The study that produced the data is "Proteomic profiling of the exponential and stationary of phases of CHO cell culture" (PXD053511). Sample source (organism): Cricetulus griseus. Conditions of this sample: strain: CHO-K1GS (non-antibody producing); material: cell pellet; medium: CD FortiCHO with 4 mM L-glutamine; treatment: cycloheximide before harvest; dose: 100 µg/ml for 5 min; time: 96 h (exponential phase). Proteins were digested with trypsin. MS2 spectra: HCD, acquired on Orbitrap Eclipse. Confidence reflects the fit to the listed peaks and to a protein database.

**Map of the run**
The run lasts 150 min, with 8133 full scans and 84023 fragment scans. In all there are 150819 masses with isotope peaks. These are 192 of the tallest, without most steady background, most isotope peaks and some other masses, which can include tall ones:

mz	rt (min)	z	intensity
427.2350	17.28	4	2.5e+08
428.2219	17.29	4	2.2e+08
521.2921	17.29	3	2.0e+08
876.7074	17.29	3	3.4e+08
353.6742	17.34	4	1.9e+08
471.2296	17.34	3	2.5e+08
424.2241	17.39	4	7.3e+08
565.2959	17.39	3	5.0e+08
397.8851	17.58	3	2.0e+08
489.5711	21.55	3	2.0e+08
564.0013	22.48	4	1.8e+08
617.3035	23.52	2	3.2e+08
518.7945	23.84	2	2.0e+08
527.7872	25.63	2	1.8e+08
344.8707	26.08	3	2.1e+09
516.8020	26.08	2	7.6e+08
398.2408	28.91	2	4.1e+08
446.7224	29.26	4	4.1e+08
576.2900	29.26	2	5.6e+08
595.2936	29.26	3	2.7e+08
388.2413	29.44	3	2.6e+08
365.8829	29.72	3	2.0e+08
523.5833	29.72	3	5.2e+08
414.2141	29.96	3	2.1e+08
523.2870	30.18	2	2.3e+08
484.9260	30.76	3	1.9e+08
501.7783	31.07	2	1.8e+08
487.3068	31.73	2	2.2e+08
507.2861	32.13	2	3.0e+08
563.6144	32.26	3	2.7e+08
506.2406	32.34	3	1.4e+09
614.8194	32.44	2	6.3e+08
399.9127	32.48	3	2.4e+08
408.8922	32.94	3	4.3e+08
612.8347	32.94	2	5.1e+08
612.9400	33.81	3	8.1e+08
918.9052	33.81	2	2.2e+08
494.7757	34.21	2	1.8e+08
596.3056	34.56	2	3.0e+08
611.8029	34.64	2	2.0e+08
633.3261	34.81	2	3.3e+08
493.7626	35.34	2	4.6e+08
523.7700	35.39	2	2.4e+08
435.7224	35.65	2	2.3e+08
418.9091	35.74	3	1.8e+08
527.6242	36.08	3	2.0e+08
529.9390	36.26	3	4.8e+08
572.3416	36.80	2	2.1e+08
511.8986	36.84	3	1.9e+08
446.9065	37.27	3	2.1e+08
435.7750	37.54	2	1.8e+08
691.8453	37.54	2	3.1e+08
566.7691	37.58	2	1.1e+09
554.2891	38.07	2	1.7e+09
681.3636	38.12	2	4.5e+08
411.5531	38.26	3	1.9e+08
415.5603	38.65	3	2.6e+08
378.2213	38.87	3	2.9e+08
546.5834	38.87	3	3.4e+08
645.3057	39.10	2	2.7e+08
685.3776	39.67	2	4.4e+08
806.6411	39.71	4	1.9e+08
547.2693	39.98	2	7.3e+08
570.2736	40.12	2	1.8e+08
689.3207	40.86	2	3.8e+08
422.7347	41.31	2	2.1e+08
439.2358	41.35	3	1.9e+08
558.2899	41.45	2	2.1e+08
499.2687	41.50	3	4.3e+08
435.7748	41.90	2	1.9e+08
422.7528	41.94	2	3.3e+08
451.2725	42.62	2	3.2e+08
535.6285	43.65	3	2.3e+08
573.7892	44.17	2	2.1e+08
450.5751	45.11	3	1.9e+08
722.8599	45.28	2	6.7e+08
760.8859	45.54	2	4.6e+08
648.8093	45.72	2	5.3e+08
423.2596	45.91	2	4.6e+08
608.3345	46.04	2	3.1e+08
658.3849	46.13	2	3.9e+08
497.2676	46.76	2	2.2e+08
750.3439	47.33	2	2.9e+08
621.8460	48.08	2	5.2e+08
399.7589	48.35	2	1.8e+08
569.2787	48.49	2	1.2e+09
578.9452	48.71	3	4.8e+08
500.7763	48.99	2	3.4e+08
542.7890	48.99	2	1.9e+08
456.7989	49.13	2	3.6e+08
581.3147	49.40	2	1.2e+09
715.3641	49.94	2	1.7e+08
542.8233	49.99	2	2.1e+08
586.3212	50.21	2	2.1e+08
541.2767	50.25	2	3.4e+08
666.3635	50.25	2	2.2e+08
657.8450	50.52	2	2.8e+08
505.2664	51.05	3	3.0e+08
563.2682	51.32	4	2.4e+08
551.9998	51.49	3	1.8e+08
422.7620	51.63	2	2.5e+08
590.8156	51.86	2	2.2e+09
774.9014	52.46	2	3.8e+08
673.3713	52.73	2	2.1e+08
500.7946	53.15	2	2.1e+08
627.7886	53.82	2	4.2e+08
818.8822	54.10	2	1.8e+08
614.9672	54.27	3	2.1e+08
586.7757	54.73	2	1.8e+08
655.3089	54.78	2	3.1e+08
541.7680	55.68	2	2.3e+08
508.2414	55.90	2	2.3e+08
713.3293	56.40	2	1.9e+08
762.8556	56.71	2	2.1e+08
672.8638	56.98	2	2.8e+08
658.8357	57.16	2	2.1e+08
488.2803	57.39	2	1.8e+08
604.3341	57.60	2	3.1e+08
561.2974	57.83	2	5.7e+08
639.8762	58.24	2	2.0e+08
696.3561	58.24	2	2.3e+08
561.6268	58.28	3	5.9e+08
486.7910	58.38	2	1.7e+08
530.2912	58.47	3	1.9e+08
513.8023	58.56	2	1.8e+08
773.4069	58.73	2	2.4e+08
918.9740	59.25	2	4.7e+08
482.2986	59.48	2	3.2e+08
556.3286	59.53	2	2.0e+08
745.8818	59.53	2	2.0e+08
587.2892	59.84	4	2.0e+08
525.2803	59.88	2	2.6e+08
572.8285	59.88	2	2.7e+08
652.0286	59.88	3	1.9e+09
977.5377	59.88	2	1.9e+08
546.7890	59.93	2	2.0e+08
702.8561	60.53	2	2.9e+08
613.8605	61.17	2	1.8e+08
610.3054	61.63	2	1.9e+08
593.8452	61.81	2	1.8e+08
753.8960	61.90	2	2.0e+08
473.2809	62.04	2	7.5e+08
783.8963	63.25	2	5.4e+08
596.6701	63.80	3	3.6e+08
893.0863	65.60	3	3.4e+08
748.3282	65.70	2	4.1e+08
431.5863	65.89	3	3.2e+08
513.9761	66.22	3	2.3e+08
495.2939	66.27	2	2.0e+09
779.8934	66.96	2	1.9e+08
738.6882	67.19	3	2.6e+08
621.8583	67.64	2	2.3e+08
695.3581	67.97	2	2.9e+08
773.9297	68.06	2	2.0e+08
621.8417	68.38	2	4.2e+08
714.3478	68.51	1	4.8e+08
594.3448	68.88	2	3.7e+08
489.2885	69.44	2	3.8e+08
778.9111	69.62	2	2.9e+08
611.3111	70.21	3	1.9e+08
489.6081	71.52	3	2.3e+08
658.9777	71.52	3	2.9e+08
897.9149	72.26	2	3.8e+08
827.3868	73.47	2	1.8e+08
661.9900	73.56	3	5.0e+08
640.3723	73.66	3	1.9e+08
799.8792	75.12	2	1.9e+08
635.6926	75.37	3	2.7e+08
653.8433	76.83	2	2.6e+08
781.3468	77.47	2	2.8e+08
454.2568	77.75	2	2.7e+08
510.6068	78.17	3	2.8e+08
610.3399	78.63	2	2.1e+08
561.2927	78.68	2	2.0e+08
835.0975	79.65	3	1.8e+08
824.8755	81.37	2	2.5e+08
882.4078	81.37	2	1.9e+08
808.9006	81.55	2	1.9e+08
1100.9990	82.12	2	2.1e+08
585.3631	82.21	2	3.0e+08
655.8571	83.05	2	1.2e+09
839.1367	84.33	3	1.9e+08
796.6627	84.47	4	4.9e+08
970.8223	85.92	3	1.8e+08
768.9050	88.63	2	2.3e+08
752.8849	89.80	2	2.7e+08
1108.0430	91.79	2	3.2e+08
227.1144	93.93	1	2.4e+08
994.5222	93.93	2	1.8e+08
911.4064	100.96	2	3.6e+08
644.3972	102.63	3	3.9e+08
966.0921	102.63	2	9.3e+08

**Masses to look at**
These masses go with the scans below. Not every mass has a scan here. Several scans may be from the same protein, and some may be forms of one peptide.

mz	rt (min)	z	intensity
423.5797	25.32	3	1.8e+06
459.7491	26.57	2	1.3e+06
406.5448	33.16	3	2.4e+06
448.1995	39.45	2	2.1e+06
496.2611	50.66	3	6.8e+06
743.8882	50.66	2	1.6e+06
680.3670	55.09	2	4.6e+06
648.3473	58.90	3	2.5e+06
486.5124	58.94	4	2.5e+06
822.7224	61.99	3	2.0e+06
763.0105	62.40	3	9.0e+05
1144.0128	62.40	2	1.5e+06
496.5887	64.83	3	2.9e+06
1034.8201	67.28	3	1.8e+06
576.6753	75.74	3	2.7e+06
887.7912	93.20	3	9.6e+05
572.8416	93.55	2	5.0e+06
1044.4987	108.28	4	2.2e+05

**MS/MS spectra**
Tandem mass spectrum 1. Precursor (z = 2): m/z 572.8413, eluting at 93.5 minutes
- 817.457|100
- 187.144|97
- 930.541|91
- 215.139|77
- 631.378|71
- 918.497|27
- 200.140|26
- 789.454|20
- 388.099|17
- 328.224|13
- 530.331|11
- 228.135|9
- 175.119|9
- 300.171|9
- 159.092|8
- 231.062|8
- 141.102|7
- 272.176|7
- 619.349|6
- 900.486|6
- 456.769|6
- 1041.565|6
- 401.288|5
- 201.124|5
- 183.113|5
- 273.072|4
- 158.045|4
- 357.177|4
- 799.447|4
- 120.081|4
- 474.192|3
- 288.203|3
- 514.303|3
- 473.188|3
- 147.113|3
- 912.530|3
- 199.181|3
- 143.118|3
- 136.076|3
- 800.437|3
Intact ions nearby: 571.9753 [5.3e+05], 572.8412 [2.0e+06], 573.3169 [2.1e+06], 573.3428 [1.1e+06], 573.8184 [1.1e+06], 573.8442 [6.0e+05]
Sequence: TLLWTELIR
Reliability: secure
Alternatives: none
Protein: NADH dehydrogenase [ubiquinone] iron-sulfur protein 8, mitochondrial (Ndufs8, A0A8C2N4P9)
Peak assignments: 159.09 = immonium W, 175.12 = y1, 187.14 = a2, 215.14 = b2, 272.18 = internal LW-CO, 288.20 = y2, 300.17 = internal LW, 328.22 = b3, 401.29 = y3, 456.77 = y7-H2O++, 514.30 = b4, 530.33 = y4, 631.38 = y5, 799.45 = y6-H2O, 800.44 = y6-NH3, 817.46 = y6, 912.53 = y7-H2O, 930.54 = y7
Likely interfering peptide: NLEGIMDILK (2+), giving 147.11 = y1, 228.14 = b2, 357.18 = b3, 619.35 = y5, 789.45 = y7, 918.50 = y8

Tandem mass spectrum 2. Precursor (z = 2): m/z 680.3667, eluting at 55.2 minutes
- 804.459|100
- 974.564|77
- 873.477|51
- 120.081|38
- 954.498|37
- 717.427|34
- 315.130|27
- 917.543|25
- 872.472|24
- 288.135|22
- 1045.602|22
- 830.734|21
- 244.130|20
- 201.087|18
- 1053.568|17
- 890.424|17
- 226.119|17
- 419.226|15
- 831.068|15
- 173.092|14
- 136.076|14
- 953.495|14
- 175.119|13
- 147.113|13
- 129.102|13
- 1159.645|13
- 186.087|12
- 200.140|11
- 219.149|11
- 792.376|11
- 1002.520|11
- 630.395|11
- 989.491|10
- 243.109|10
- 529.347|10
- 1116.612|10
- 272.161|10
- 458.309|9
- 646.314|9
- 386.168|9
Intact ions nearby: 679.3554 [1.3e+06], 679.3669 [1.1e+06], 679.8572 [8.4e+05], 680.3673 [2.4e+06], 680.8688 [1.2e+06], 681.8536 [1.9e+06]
Sequence: AENAGLSSTAGLLR
Reliability: secure
Alternatives: none
Protein: Transcription factor JunB (Junb, A0A061I8X3)
Peak assignments: 173.09 = a2, 175.12 = y1, 186.09 = internal NA, 201.09 = b2, 243.11 = internal NAG, 315.13 = b3, 386.17 = b4, 458.31 = y4, 529.35 = y5, 630.40 = y6, 717.43 = y7, 804.46 = y8, 917.54 = y9, 974.56 = y10, 1045.60 = y11, 1159.65 = y12

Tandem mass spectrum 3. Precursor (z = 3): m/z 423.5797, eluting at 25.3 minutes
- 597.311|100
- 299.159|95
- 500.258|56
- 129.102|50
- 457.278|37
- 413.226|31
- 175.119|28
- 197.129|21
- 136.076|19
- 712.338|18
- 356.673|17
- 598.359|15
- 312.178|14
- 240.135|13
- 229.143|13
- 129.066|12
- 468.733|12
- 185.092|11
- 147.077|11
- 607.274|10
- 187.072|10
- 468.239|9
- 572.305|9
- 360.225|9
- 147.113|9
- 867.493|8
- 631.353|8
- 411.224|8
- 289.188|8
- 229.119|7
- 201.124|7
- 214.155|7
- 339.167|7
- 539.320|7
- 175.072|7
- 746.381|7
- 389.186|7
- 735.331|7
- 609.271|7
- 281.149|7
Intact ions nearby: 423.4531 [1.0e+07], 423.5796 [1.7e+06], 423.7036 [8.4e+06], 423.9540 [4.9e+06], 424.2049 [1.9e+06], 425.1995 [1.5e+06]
Sequence: SSVKPVVDPAAAK
Reliability: secure
Alternatives: none
Protein: Anamorsin (Ciapin1, G3HIL4)
Peak assignments: 129.10 = y1-H2O, 147.08 = a2, 147.11 = y1, 175.07 = b2, 201.12 = y2-NH3, 229.14 = y5++, 289.19 = y3, 360.23 = y4, 457.28 = y5, 539.32 = y11-NH3++, 572.31 = y6, 598.36 = b6, 867.49 = y9
Likely interfering peptide: MKEYGEQIDPSTHR (4+), giving 175.12 = y1, 312.18 = y2, 389.19 = b3, 413.23 = y3, 500.26 = y4, 597.31 = y5, 609.27 = b5, 712.34 = y6

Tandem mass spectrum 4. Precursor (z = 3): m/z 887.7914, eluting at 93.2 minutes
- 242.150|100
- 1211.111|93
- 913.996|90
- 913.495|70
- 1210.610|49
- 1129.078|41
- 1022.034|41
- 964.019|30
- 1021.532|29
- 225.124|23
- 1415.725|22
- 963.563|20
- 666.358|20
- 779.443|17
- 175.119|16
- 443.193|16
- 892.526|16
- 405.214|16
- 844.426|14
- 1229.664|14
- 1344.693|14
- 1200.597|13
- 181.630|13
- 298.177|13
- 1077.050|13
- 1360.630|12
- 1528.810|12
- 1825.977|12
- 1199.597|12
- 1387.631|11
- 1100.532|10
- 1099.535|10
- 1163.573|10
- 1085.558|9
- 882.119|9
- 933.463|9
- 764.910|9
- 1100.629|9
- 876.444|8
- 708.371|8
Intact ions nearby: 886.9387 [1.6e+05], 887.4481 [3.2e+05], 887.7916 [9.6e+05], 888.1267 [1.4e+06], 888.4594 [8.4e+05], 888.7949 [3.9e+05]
Sequence: LQYSQDTPSLLADEHALIASYVAR
Reliability: secure
Alternatives: none
Protein: Dystrobrevin (Dtnb, A0A9J7H336)
Peak assignments: 175.12 = y1, 225.12 = b2-NH3, 242.15 = b2, 298.18 = internal PSL, 405.21 = b3, 666.36 = y6, 708.37 = y13++, 764.91 = y14++, 779.44 = y7, 882.12 = prec-NH3+++, 892.53 = y8, 913.50 = y17++, 914.00 = y17++ isotope, 963.56 = y9, 964.02 = y18++, 1021.53 = y19++, 1022.03 = y19++ isotope, 1077.05 = y20-NH3++, 1085.56 = y20++, 1100.63 = y10, 1129.08 = y21++, 1199.60 = b22-H2O++, 1210.61 = y22++, 1211.11 = y22++ isotope, 1229.66 = y11, 1344.69 = y12, 1415.73 = y13, 1528.81 = y14, 1825.98 = y17

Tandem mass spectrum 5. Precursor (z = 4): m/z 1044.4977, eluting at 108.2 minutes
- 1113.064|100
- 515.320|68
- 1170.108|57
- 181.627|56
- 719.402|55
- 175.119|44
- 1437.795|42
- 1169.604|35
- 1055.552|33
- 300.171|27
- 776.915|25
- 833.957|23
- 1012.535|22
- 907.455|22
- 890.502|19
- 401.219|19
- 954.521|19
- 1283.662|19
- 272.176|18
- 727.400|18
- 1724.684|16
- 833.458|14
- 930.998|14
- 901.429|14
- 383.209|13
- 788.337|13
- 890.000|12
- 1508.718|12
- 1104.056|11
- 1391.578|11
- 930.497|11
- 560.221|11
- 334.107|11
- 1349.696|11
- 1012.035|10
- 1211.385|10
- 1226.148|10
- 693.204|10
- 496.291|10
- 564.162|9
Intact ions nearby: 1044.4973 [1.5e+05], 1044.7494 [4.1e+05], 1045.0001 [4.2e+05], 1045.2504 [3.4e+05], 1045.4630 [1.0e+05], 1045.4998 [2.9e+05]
Sequence: LWTLSANDMEDDSMDLIDSDELLDPEDLKKPDPASLK
Reliability: probable
Alternatives: none
Protein: Anamorsin (Ciapin1, G3HIL4)
Peak assignments: 272.18 = a2, 300.17 = b2, 334.11 = internal DSM, 383.21 = b3-H2O, 401.22 = b3, 496.29 = b4-H2O, 515.32 = y5, 719.40 = y13++, 727.40 = y7, 776.92 = y14++, 833.46 = y15++, 833.96 = y15++ isotope, 890.00 = y16++, 890.50 = y16++ isotope, 954.52 = y17++, 1012.04 = y18++, 1012.54 = y18++ isotope, 1055.55 = y19++, 1104.06 = y20-H2O++, 1113.06 = y20++, 1169.60 = y21++, 1170.11 = y21++ isotope, 1226.15 = y22++, 1283.66 = y23++, 1391.58 = b12, 1437.80 = y13, 1724.68 = b15

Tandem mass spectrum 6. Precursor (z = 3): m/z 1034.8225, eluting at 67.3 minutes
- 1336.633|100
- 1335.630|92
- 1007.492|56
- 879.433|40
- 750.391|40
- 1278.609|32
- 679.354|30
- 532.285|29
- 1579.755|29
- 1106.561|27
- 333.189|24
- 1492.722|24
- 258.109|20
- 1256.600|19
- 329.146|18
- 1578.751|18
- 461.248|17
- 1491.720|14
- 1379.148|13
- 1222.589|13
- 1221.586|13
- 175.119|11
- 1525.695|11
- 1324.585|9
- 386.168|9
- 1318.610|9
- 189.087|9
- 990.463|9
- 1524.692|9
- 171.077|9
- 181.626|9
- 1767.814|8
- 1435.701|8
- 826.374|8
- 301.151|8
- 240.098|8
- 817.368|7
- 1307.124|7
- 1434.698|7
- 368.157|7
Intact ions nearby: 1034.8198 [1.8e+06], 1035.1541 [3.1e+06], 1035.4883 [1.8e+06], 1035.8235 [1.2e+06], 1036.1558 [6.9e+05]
Sequence: STSAGSTPTHGPQDSLSGVGGDVQEAFAQGTR
Reliability: secure
Alternatives: none
Protein: Dystrobrevin (Dtnb, A0A9J7H336)
Peak assignments: 171.08 = b2-H2O, 175.12 = y1, 189.09 = b2, 258.11 = b3-H2O, 301.15 = internal SGVG, 329.15 = b4-H2O, 333.19 = y3, 386.17 = b5-H2O, 461.25 = y4, 532.29 = y5, 679.35 = y6, 750.39 = y7, 879.43 = y8, 990.46 = y9-NH3, 1007.49 = y9, 1106.56 = y10, 1221.59 = y11, 1222.59 = y11 isotope, 1278.61 = y12, 1318.61 = y13-NH3, 1324.59 = b14, 1335.63 = y13, 1336.63 = y13 isotope, 1434.70 = y14, 1435.70 = y14 isotope, 1491.72 = y15, 1492.72 = y15 isotope, 1524.69 = b16, 1525.70 = b16 isotope, 1578.75 = y16, 1579.76 = y16 isotope, 1767.81 = b19

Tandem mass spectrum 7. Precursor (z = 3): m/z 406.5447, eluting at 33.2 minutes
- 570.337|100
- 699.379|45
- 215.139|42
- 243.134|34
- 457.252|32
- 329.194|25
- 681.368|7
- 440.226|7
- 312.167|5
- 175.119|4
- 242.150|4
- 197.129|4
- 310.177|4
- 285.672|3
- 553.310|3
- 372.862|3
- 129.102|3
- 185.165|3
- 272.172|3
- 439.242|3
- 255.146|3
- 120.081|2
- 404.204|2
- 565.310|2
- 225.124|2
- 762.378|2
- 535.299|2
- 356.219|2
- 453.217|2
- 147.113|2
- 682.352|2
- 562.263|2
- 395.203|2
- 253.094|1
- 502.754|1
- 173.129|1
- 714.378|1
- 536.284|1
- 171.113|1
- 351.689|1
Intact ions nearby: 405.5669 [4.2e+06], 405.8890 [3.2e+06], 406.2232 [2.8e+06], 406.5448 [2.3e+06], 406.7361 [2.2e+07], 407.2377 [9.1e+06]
Sequence: TPGSLSLHDYK
Reliability: probable
Alternatives: none
Protein: Transcription factor JunB (Junb, A0A061I8X3)
Peak assignments: 129.10 = y1-H2O, 147.11 = y1, 171.11 = a2, 310.18 = y2, 372.86 = y10+++, 562.26 = y4, 762.38 = y6

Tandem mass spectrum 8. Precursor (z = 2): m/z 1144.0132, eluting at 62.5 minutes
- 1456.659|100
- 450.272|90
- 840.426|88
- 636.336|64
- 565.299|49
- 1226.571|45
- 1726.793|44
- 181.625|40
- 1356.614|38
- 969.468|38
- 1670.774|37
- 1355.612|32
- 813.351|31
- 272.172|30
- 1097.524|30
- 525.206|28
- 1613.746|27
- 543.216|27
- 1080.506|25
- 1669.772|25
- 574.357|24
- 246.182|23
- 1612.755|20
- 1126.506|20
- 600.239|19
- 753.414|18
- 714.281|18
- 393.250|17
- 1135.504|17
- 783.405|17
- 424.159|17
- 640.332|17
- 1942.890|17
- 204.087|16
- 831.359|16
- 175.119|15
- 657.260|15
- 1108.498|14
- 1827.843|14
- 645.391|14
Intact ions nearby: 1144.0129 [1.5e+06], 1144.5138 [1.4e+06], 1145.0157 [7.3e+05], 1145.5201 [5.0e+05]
Sequence: GGGSSGGTGGGVTEEQEGFADGFVK
Reliability: secure
Alternatives: none
Protein: Transcription factor JunB (Junb, A0A061I8X3)
Peak assignments: 246.18 = y2, 393.25 = y3, 450.27 = y4, 543.22 = b8-H2O, 565.30 = y5, 600.24 = b9-H2O, 636.34 = y6, 657.26 = b10-H2O, 714.28 = b11-H2O, 783.41 = y7, 813.35 = b12-H2O, 831.36 = b12, 840.43 = y8, 969.47 = y9, 1080.51 = y10-NH3, 1097.52 = y10, 1135.50 = prec-NH3++, 1226.57 = y11, 1355.61 = y12, 1356.61 = y12 isotope, 1456.66 = y13, 1612.76 = y15, 1613.75 = y15 isotope, 1669.77 = y16, 1670.77 = y16 isotope, 1726.79 = y17, 1827.84 = y18

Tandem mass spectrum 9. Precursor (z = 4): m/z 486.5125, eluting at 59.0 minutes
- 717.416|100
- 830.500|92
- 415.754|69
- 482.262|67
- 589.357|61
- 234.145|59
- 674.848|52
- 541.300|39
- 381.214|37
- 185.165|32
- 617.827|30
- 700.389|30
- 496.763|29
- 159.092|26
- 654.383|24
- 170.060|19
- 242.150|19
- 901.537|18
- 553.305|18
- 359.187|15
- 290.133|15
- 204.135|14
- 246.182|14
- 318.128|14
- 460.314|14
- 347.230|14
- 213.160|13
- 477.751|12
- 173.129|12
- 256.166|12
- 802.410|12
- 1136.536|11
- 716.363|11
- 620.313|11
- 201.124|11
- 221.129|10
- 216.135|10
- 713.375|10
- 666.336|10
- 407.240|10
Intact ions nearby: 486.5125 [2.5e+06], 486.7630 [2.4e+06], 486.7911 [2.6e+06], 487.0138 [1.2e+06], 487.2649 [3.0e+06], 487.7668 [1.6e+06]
Sequence: VIDKN[Deamidated]GIHNLENITFSK
Reliability: favoured
Alternatives: VIDKNGIHN[Deamidated]LENITFSK, outside chance
Positional isomers that this scan does not fully resolve.
Protein: Proteasome subunit beta (Psmb2, G3H9V0)
Peak assignments for the leading candidate: 185.17 = a2, 213.16 = b2, 216.14 = y2-H2O, 234.15 = y2, 381.21 = y3, 482.26 = y4, 496.76 = b9++, 553.31 = b10++, 617.83 = b11++, 666.34 = b12-NH3++, 674.85 = b12++

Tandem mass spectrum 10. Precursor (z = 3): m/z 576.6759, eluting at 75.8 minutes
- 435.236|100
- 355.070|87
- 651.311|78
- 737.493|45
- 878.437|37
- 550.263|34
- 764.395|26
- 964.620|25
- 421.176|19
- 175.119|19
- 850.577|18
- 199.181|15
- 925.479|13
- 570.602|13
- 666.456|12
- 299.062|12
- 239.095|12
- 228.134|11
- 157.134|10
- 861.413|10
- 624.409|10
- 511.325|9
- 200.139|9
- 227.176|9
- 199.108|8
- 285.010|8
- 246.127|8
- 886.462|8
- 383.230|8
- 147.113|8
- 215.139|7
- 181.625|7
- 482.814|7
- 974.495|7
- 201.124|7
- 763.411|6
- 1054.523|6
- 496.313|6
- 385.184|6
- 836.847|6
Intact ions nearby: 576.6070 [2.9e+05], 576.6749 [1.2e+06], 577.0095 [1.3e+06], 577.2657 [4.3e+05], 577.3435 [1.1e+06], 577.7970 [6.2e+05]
Sequence: LLKPTLALNLTDPYR
Reliability: secure
Alternatives: none
Protein: Transcription factor JunB (Junb, A0A061I8X3)
Peak assignments: 175.12 = y1, 199.11 = internal PT, 199.18 = a2, 200.14 = internal LN-CO, 215.14 = internal TL, 227.18 = b2, 228.13 = internal LN, 383.23 = internal PTLA, 435.24 = y3, 482.81 = b9++, 496.31 = internal PTLAL, 550.26 = y4, 651.31 = y5, 666.46 = b6, 737.49 = b7, 764.40 = y6, 850.58 = b8, 861.41 = y7-NH3, 878.44 = y7, 964.62 = b9, 974.50 = y8-NH3

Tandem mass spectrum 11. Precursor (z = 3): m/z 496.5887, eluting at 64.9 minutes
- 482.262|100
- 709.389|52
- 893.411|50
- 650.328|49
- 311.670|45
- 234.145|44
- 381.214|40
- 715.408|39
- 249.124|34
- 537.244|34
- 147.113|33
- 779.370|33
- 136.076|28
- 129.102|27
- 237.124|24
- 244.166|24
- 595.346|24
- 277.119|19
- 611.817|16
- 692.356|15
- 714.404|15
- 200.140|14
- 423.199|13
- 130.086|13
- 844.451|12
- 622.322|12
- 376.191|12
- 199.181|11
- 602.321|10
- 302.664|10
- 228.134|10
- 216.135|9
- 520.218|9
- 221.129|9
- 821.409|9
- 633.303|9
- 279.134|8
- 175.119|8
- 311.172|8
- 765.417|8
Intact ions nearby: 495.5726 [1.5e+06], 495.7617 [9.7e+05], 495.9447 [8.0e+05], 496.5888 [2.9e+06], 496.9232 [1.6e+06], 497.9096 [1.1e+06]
Sequence: N[Deamidated]GIHNLENITFSK
Reliability: probable
Alternatives: none
Protein: Proteasome subunit beta (Psmb2, G3H9V0)
Peak assignments: 129.10 = y1-H2O, 130.09 = y1-NH3, 147.11 = y1, 200.14 = internal NL-CO, 216.14 = y2-H2O, 221.13 = internal TF-CO, 228.13 = internal NL, 234.15 = y2, 249.12 = internal TF, 381.21 = y3, 423.20 = b4, 482.26 = y4, 520.22 = b5-NH3, 537.24 = b5, 595.35 = y5, 633.30 = b6-NH3, 650.33 = b6, 692.36 = y6-NH3, 709.39 = y6, 779.37 = b7, 821.41 = y7-NH3, 893.41 = b8

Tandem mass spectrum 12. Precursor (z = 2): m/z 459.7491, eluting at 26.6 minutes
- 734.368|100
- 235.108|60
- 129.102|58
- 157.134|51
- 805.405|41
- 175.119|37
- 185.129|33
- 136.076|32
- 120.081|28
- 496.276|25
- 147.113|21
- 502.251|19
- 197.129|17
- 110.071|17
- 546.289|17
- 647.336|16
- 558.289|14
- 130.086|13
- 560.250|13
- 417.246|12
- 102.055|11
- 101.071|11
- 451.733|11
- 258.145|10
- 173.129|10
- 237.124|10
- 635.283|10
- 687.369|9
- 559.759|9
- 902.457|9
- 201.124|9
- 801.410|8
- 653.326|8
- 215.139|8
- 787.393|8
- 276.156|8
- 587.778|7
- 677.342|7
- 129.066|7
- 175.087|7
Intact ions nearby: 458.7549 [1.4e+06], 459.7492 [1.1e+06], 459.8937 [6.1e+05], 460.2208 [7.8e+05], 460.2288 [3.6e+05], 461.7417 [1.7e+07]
Sequence: LASTELER
Reliability: secure
Alternatives: none
Protein: Transcription factor JunB (Junb, A0A061I8X3)
Peak assignments: 102.06 = immonium E, 157.13 = a2, 175.12 = y1, 185.13 = b2, 417.25 = y3, 502.25 = b5, 546.29 = y4, 647.34 = y5, 734.37 = y6, 787.39 = y7-H2O, 805.41 = y7

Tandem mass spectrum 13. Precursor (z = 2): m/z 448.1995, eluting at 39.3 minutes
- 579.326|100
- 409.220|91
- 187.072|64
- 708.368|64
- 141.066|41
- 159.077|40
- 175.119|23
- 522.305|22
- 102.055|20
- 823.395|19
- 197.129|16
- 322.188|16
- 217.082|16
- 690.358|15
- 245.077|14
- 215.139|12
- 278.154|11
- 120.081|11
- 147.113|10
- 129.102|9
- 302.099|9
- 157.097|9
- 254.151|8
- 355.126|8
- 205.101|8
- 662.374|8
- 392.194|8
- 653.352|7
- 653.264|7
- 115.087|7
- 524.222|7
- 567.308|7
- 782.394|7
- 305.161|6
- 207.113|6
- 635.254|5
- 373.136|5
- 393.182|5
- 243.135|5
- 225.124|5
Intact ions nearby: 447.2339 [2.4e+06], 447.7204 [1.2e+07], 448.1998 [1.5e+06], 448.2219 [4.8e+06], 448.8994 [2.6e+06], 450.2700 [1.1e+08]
Sequence: ELEMDMK
Reliability: probable
Alternatives: none
Protein: NADH dehydrogenase [ubiquinone] iron-sulfur protein 8, mitochondrial (Ndufs8, A0A8C2N4P9)
Peak assignments: 102.06 = a1, 129.10 = y1-H2O, 147.11 = y1, 215.14 = a2, 225.12 = b2-H2O, 243.14 = b2, 278.15 = y2, 393.18 = y3, 524.22 = y4, 635.25 = y5-H2O, 653.26 = y5
Likely interfering peptide: ADEGISFR (2+), giving 175.12 = y1, 187.07 = b2, 322.19 = y2, 373.14 = b4, 409.22 = y3, 522.31 = y4, 579.33 = y5, 708.37 = y6, 823.40 = y7

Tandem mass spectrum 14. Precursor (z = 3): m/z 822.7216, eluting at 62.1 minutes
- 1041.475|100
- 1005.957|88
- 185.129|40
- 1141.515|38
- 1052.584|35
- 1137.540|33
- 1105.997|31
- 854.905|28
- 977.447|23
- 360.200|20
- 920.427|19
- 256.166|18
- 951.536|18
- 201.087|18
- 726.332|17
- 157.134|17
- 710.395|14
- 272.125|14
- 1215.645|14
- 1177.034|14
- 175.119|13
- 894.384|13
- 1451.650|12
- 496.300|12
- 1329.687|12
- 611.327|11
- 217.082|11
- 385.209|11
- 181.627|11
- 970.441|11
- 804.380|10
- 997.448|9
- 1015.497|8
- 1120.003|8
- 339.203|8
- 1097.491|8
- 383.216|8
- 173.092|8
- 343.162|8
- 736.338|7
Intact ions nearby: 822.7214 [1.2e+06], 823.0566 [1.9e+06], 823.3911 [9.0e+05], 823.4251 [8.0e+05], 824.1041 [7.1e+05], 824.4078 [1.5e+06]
Sequence: LAAEAGNMTRPPTDASFNFDANR
Reliability: secure
Alternatives: none
Protein: Dystrobrevin (Dtnb, A0A9J7H336)
Peak assignments: 157.13 = a2, 173.09 = internal AE-CO, 175.12 = y1, 185.13 = b2, 201.09 = internal AE, 217.08 = internal TD, 256.17 = b3, 272.13 = internal AAE, 343.16 = internal AAEA, 360.20 = y3, 385.21 = b4, 726.33 = y13++, 736.34 = y6, 804.38 = y14++, 854.91 = y15++, 920.43 = y16++, 970.44 = y8, 977.45 = y17++, 997.45 = y18-NH3++, 1005.96 = y18++, 1015.50 = b10, 1041.48 = y9, 1097.49 = y20-NH3++, 1106.00 = y20++, 1141.52 = y21++, 1177.03 = y22++, 1451.65 = y13

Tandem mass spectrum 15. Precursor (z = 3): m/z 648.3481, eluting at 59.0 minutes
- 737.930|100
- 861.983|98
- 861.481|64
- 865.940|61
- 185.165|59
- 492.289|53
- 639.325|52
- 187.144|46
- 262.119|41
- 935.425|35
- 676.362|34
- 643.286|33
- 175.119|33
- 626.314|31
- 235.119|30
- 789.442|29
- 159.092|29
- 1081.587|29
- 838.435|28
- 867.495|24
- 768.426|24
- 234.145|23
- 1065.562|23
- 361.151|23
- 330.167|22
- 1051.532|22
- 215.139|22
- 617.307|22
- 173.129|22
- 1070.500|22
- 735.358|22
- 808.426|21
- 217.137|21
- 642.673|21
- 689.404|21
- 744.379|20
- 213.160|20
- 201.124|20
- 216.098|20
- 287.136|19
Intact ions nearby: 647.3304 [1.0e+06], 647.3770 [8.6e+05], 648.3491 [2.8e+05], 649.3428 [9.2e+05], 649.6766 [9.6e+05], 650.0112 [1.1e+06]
Sequence: VIDKN[Deamidated]GIHNLENITFSK
Reliability: probable
Alternatives: none
Protein: Proteasome subunit beta (Psmb2, G3H9V0)
Peak assignments: 185.17 = a2, 213.16 = b2, 234.15 = y2, 642.67 = prec-NH3+++, 744.38 = y13++, 808.43 = y14++, 838.44 = y7, 865.94 = y15++, 1065.56 = y9

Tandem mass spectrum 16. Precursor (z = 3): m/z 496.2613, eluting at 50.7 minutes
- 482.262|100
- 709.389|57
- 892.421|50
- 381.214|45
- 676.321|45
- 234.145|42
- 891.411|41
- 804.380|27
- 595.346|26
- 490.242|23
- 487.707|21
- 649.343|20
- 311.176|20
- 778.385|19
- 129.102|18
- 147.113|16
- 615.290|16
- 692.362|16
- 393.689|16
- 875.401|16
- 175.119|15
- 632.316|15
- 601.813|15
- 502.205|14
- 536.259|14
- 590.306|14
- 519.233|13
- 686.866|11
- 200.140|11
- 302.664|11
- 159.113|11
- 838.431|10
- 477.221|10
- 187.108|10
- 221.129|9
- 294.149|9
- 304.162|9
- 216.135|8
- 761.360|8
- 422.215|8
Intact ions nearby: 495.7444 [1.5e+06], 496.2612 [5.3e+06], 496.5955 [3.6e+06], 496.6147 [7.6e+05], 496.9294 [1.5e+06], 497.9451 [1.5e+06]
Against scan 11, the neutral mass is about 0.98 Da lighter. Shared peaks include scan 11's y1, y2, y3, y4, y5 and y6. Moved by the same mass: scan 11's b4 to 422.22, b5 to 536.26, b6 to 649.34, b7 to 778.39, b8 to 892.42.
Sequence: NGIHNLENITFSK
Reliability: secure
Alternatives: none
Protein: Proteasome subunit beta (Psmb2, G3H9V0)
Peak assignments: 129.10 = y1-H2O, 147.11 = y1, 216.14 = y2-H2O, 234.15 = y2, 381.21 = y3, 422.22 = b4, 482.26 = y4, 519.23 = b5-NH3, 536.26 = b5, 595.35 = y5, 601.81 = y10++, 632.32 = b6-NH3, 649.34 = b6, 686.87 = y12++, 692.36 = y6-NH3, 709.39 = y6, 761.36 = b7-NH3, 778.39 = b7, 838.43 = y7, 875.40 = b8-NH3, 892.42 = b8
Likely interfering peptide: VSQWWER (2+), giving 175.12 = y1, 187.11 = b2, 304.16 = y2, 490.24 = y3, 676.32 = y4, 804.38 = y5, 891.41 = y6

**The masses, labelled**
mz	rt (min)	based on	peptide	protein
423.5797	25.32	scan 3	SSVKPVVDPAAAK	Ciapin1
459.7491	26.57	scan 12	LASTELER	Junb
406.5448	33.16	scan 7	TPGSLSLHDYK	Junb
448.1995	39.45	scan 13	ELEMDMK	Ndufs8
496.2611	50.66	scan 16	NGIHNLENITFSK	Psmb2
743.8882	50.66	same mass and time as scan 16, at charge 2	NGIHNLENITFSK	Psmb2
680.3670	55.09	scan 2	AENAGLSSTAGLLR	Junb
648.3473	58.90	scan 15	VIDKN[Deamidated]GIHNLENITFSK	Psmb2
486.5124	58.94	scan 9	VIDKN[Deamidated]GIHNLENITFSK (site uncertain)	Psmb2
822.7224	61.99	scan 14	LAAEAGNMTRPPTDASFNFDANR	Dtnb
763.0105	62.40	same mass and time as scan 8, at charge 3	GGGSSGGTGGGVTEEQEGFADGFVK	Junb
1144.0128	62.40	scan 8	GGGSSGGTGGGVTEEQEGFADGFVK	Junb
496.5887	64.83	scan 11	N[Deamidated]GIHNLENITFSK	Psmb2
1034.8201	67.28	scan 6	STSAGSTPTHGPQDSLSGVGGDVQEAFAQGTR	Dtnb
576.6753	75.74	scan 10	LLKPTLALNLTDPYR	Junb
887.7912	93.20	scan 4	LQYSQDTPSLLADEHALIASYVAR	Dtnb
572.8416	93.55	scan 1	TLLWTELIR	Ndufs8
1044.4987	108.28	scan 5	LWTLSANDMEDDSMDLIDSDELLDPEDLKKPDPASLK	Ciapin1

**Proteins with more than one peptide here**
- Scans 1 and 13: 2 peptides of NADH dehydrogenase [ubiquinone] iron-sulfur protein 8, mitochondrial (Ndufs8, A0A8C2N4P9). These scans cover residues 43-49 and 58-66 of its 210 residues.
- Scans 2, 7, 8, 10 and 12: 5 peptides of Transcription factor JunB (Junb, A0A061I8X3). These scans cover residues 23-48, 83-90, 115-139 and 303-316 of its 345 residues.
- Scans 3 and 5: 2 peptides of Anamorsin (Ciapin1, G3HIL4). These scans cover residues 182-231 of its 309 residues.
- Scans 4, 6 and 14: 3 peptides of Dystrobrevin (Dtnb, A0A9J7H336). These scans cover residues 368-391, 419-441 and 550-581 of its 659 residues.
- Scans 9, 11, 15 and 16: 2 peptides of Proteasome subunit beta (Psmb2, G3H9V0). These scans cover residues 182-198 of its 201 residues.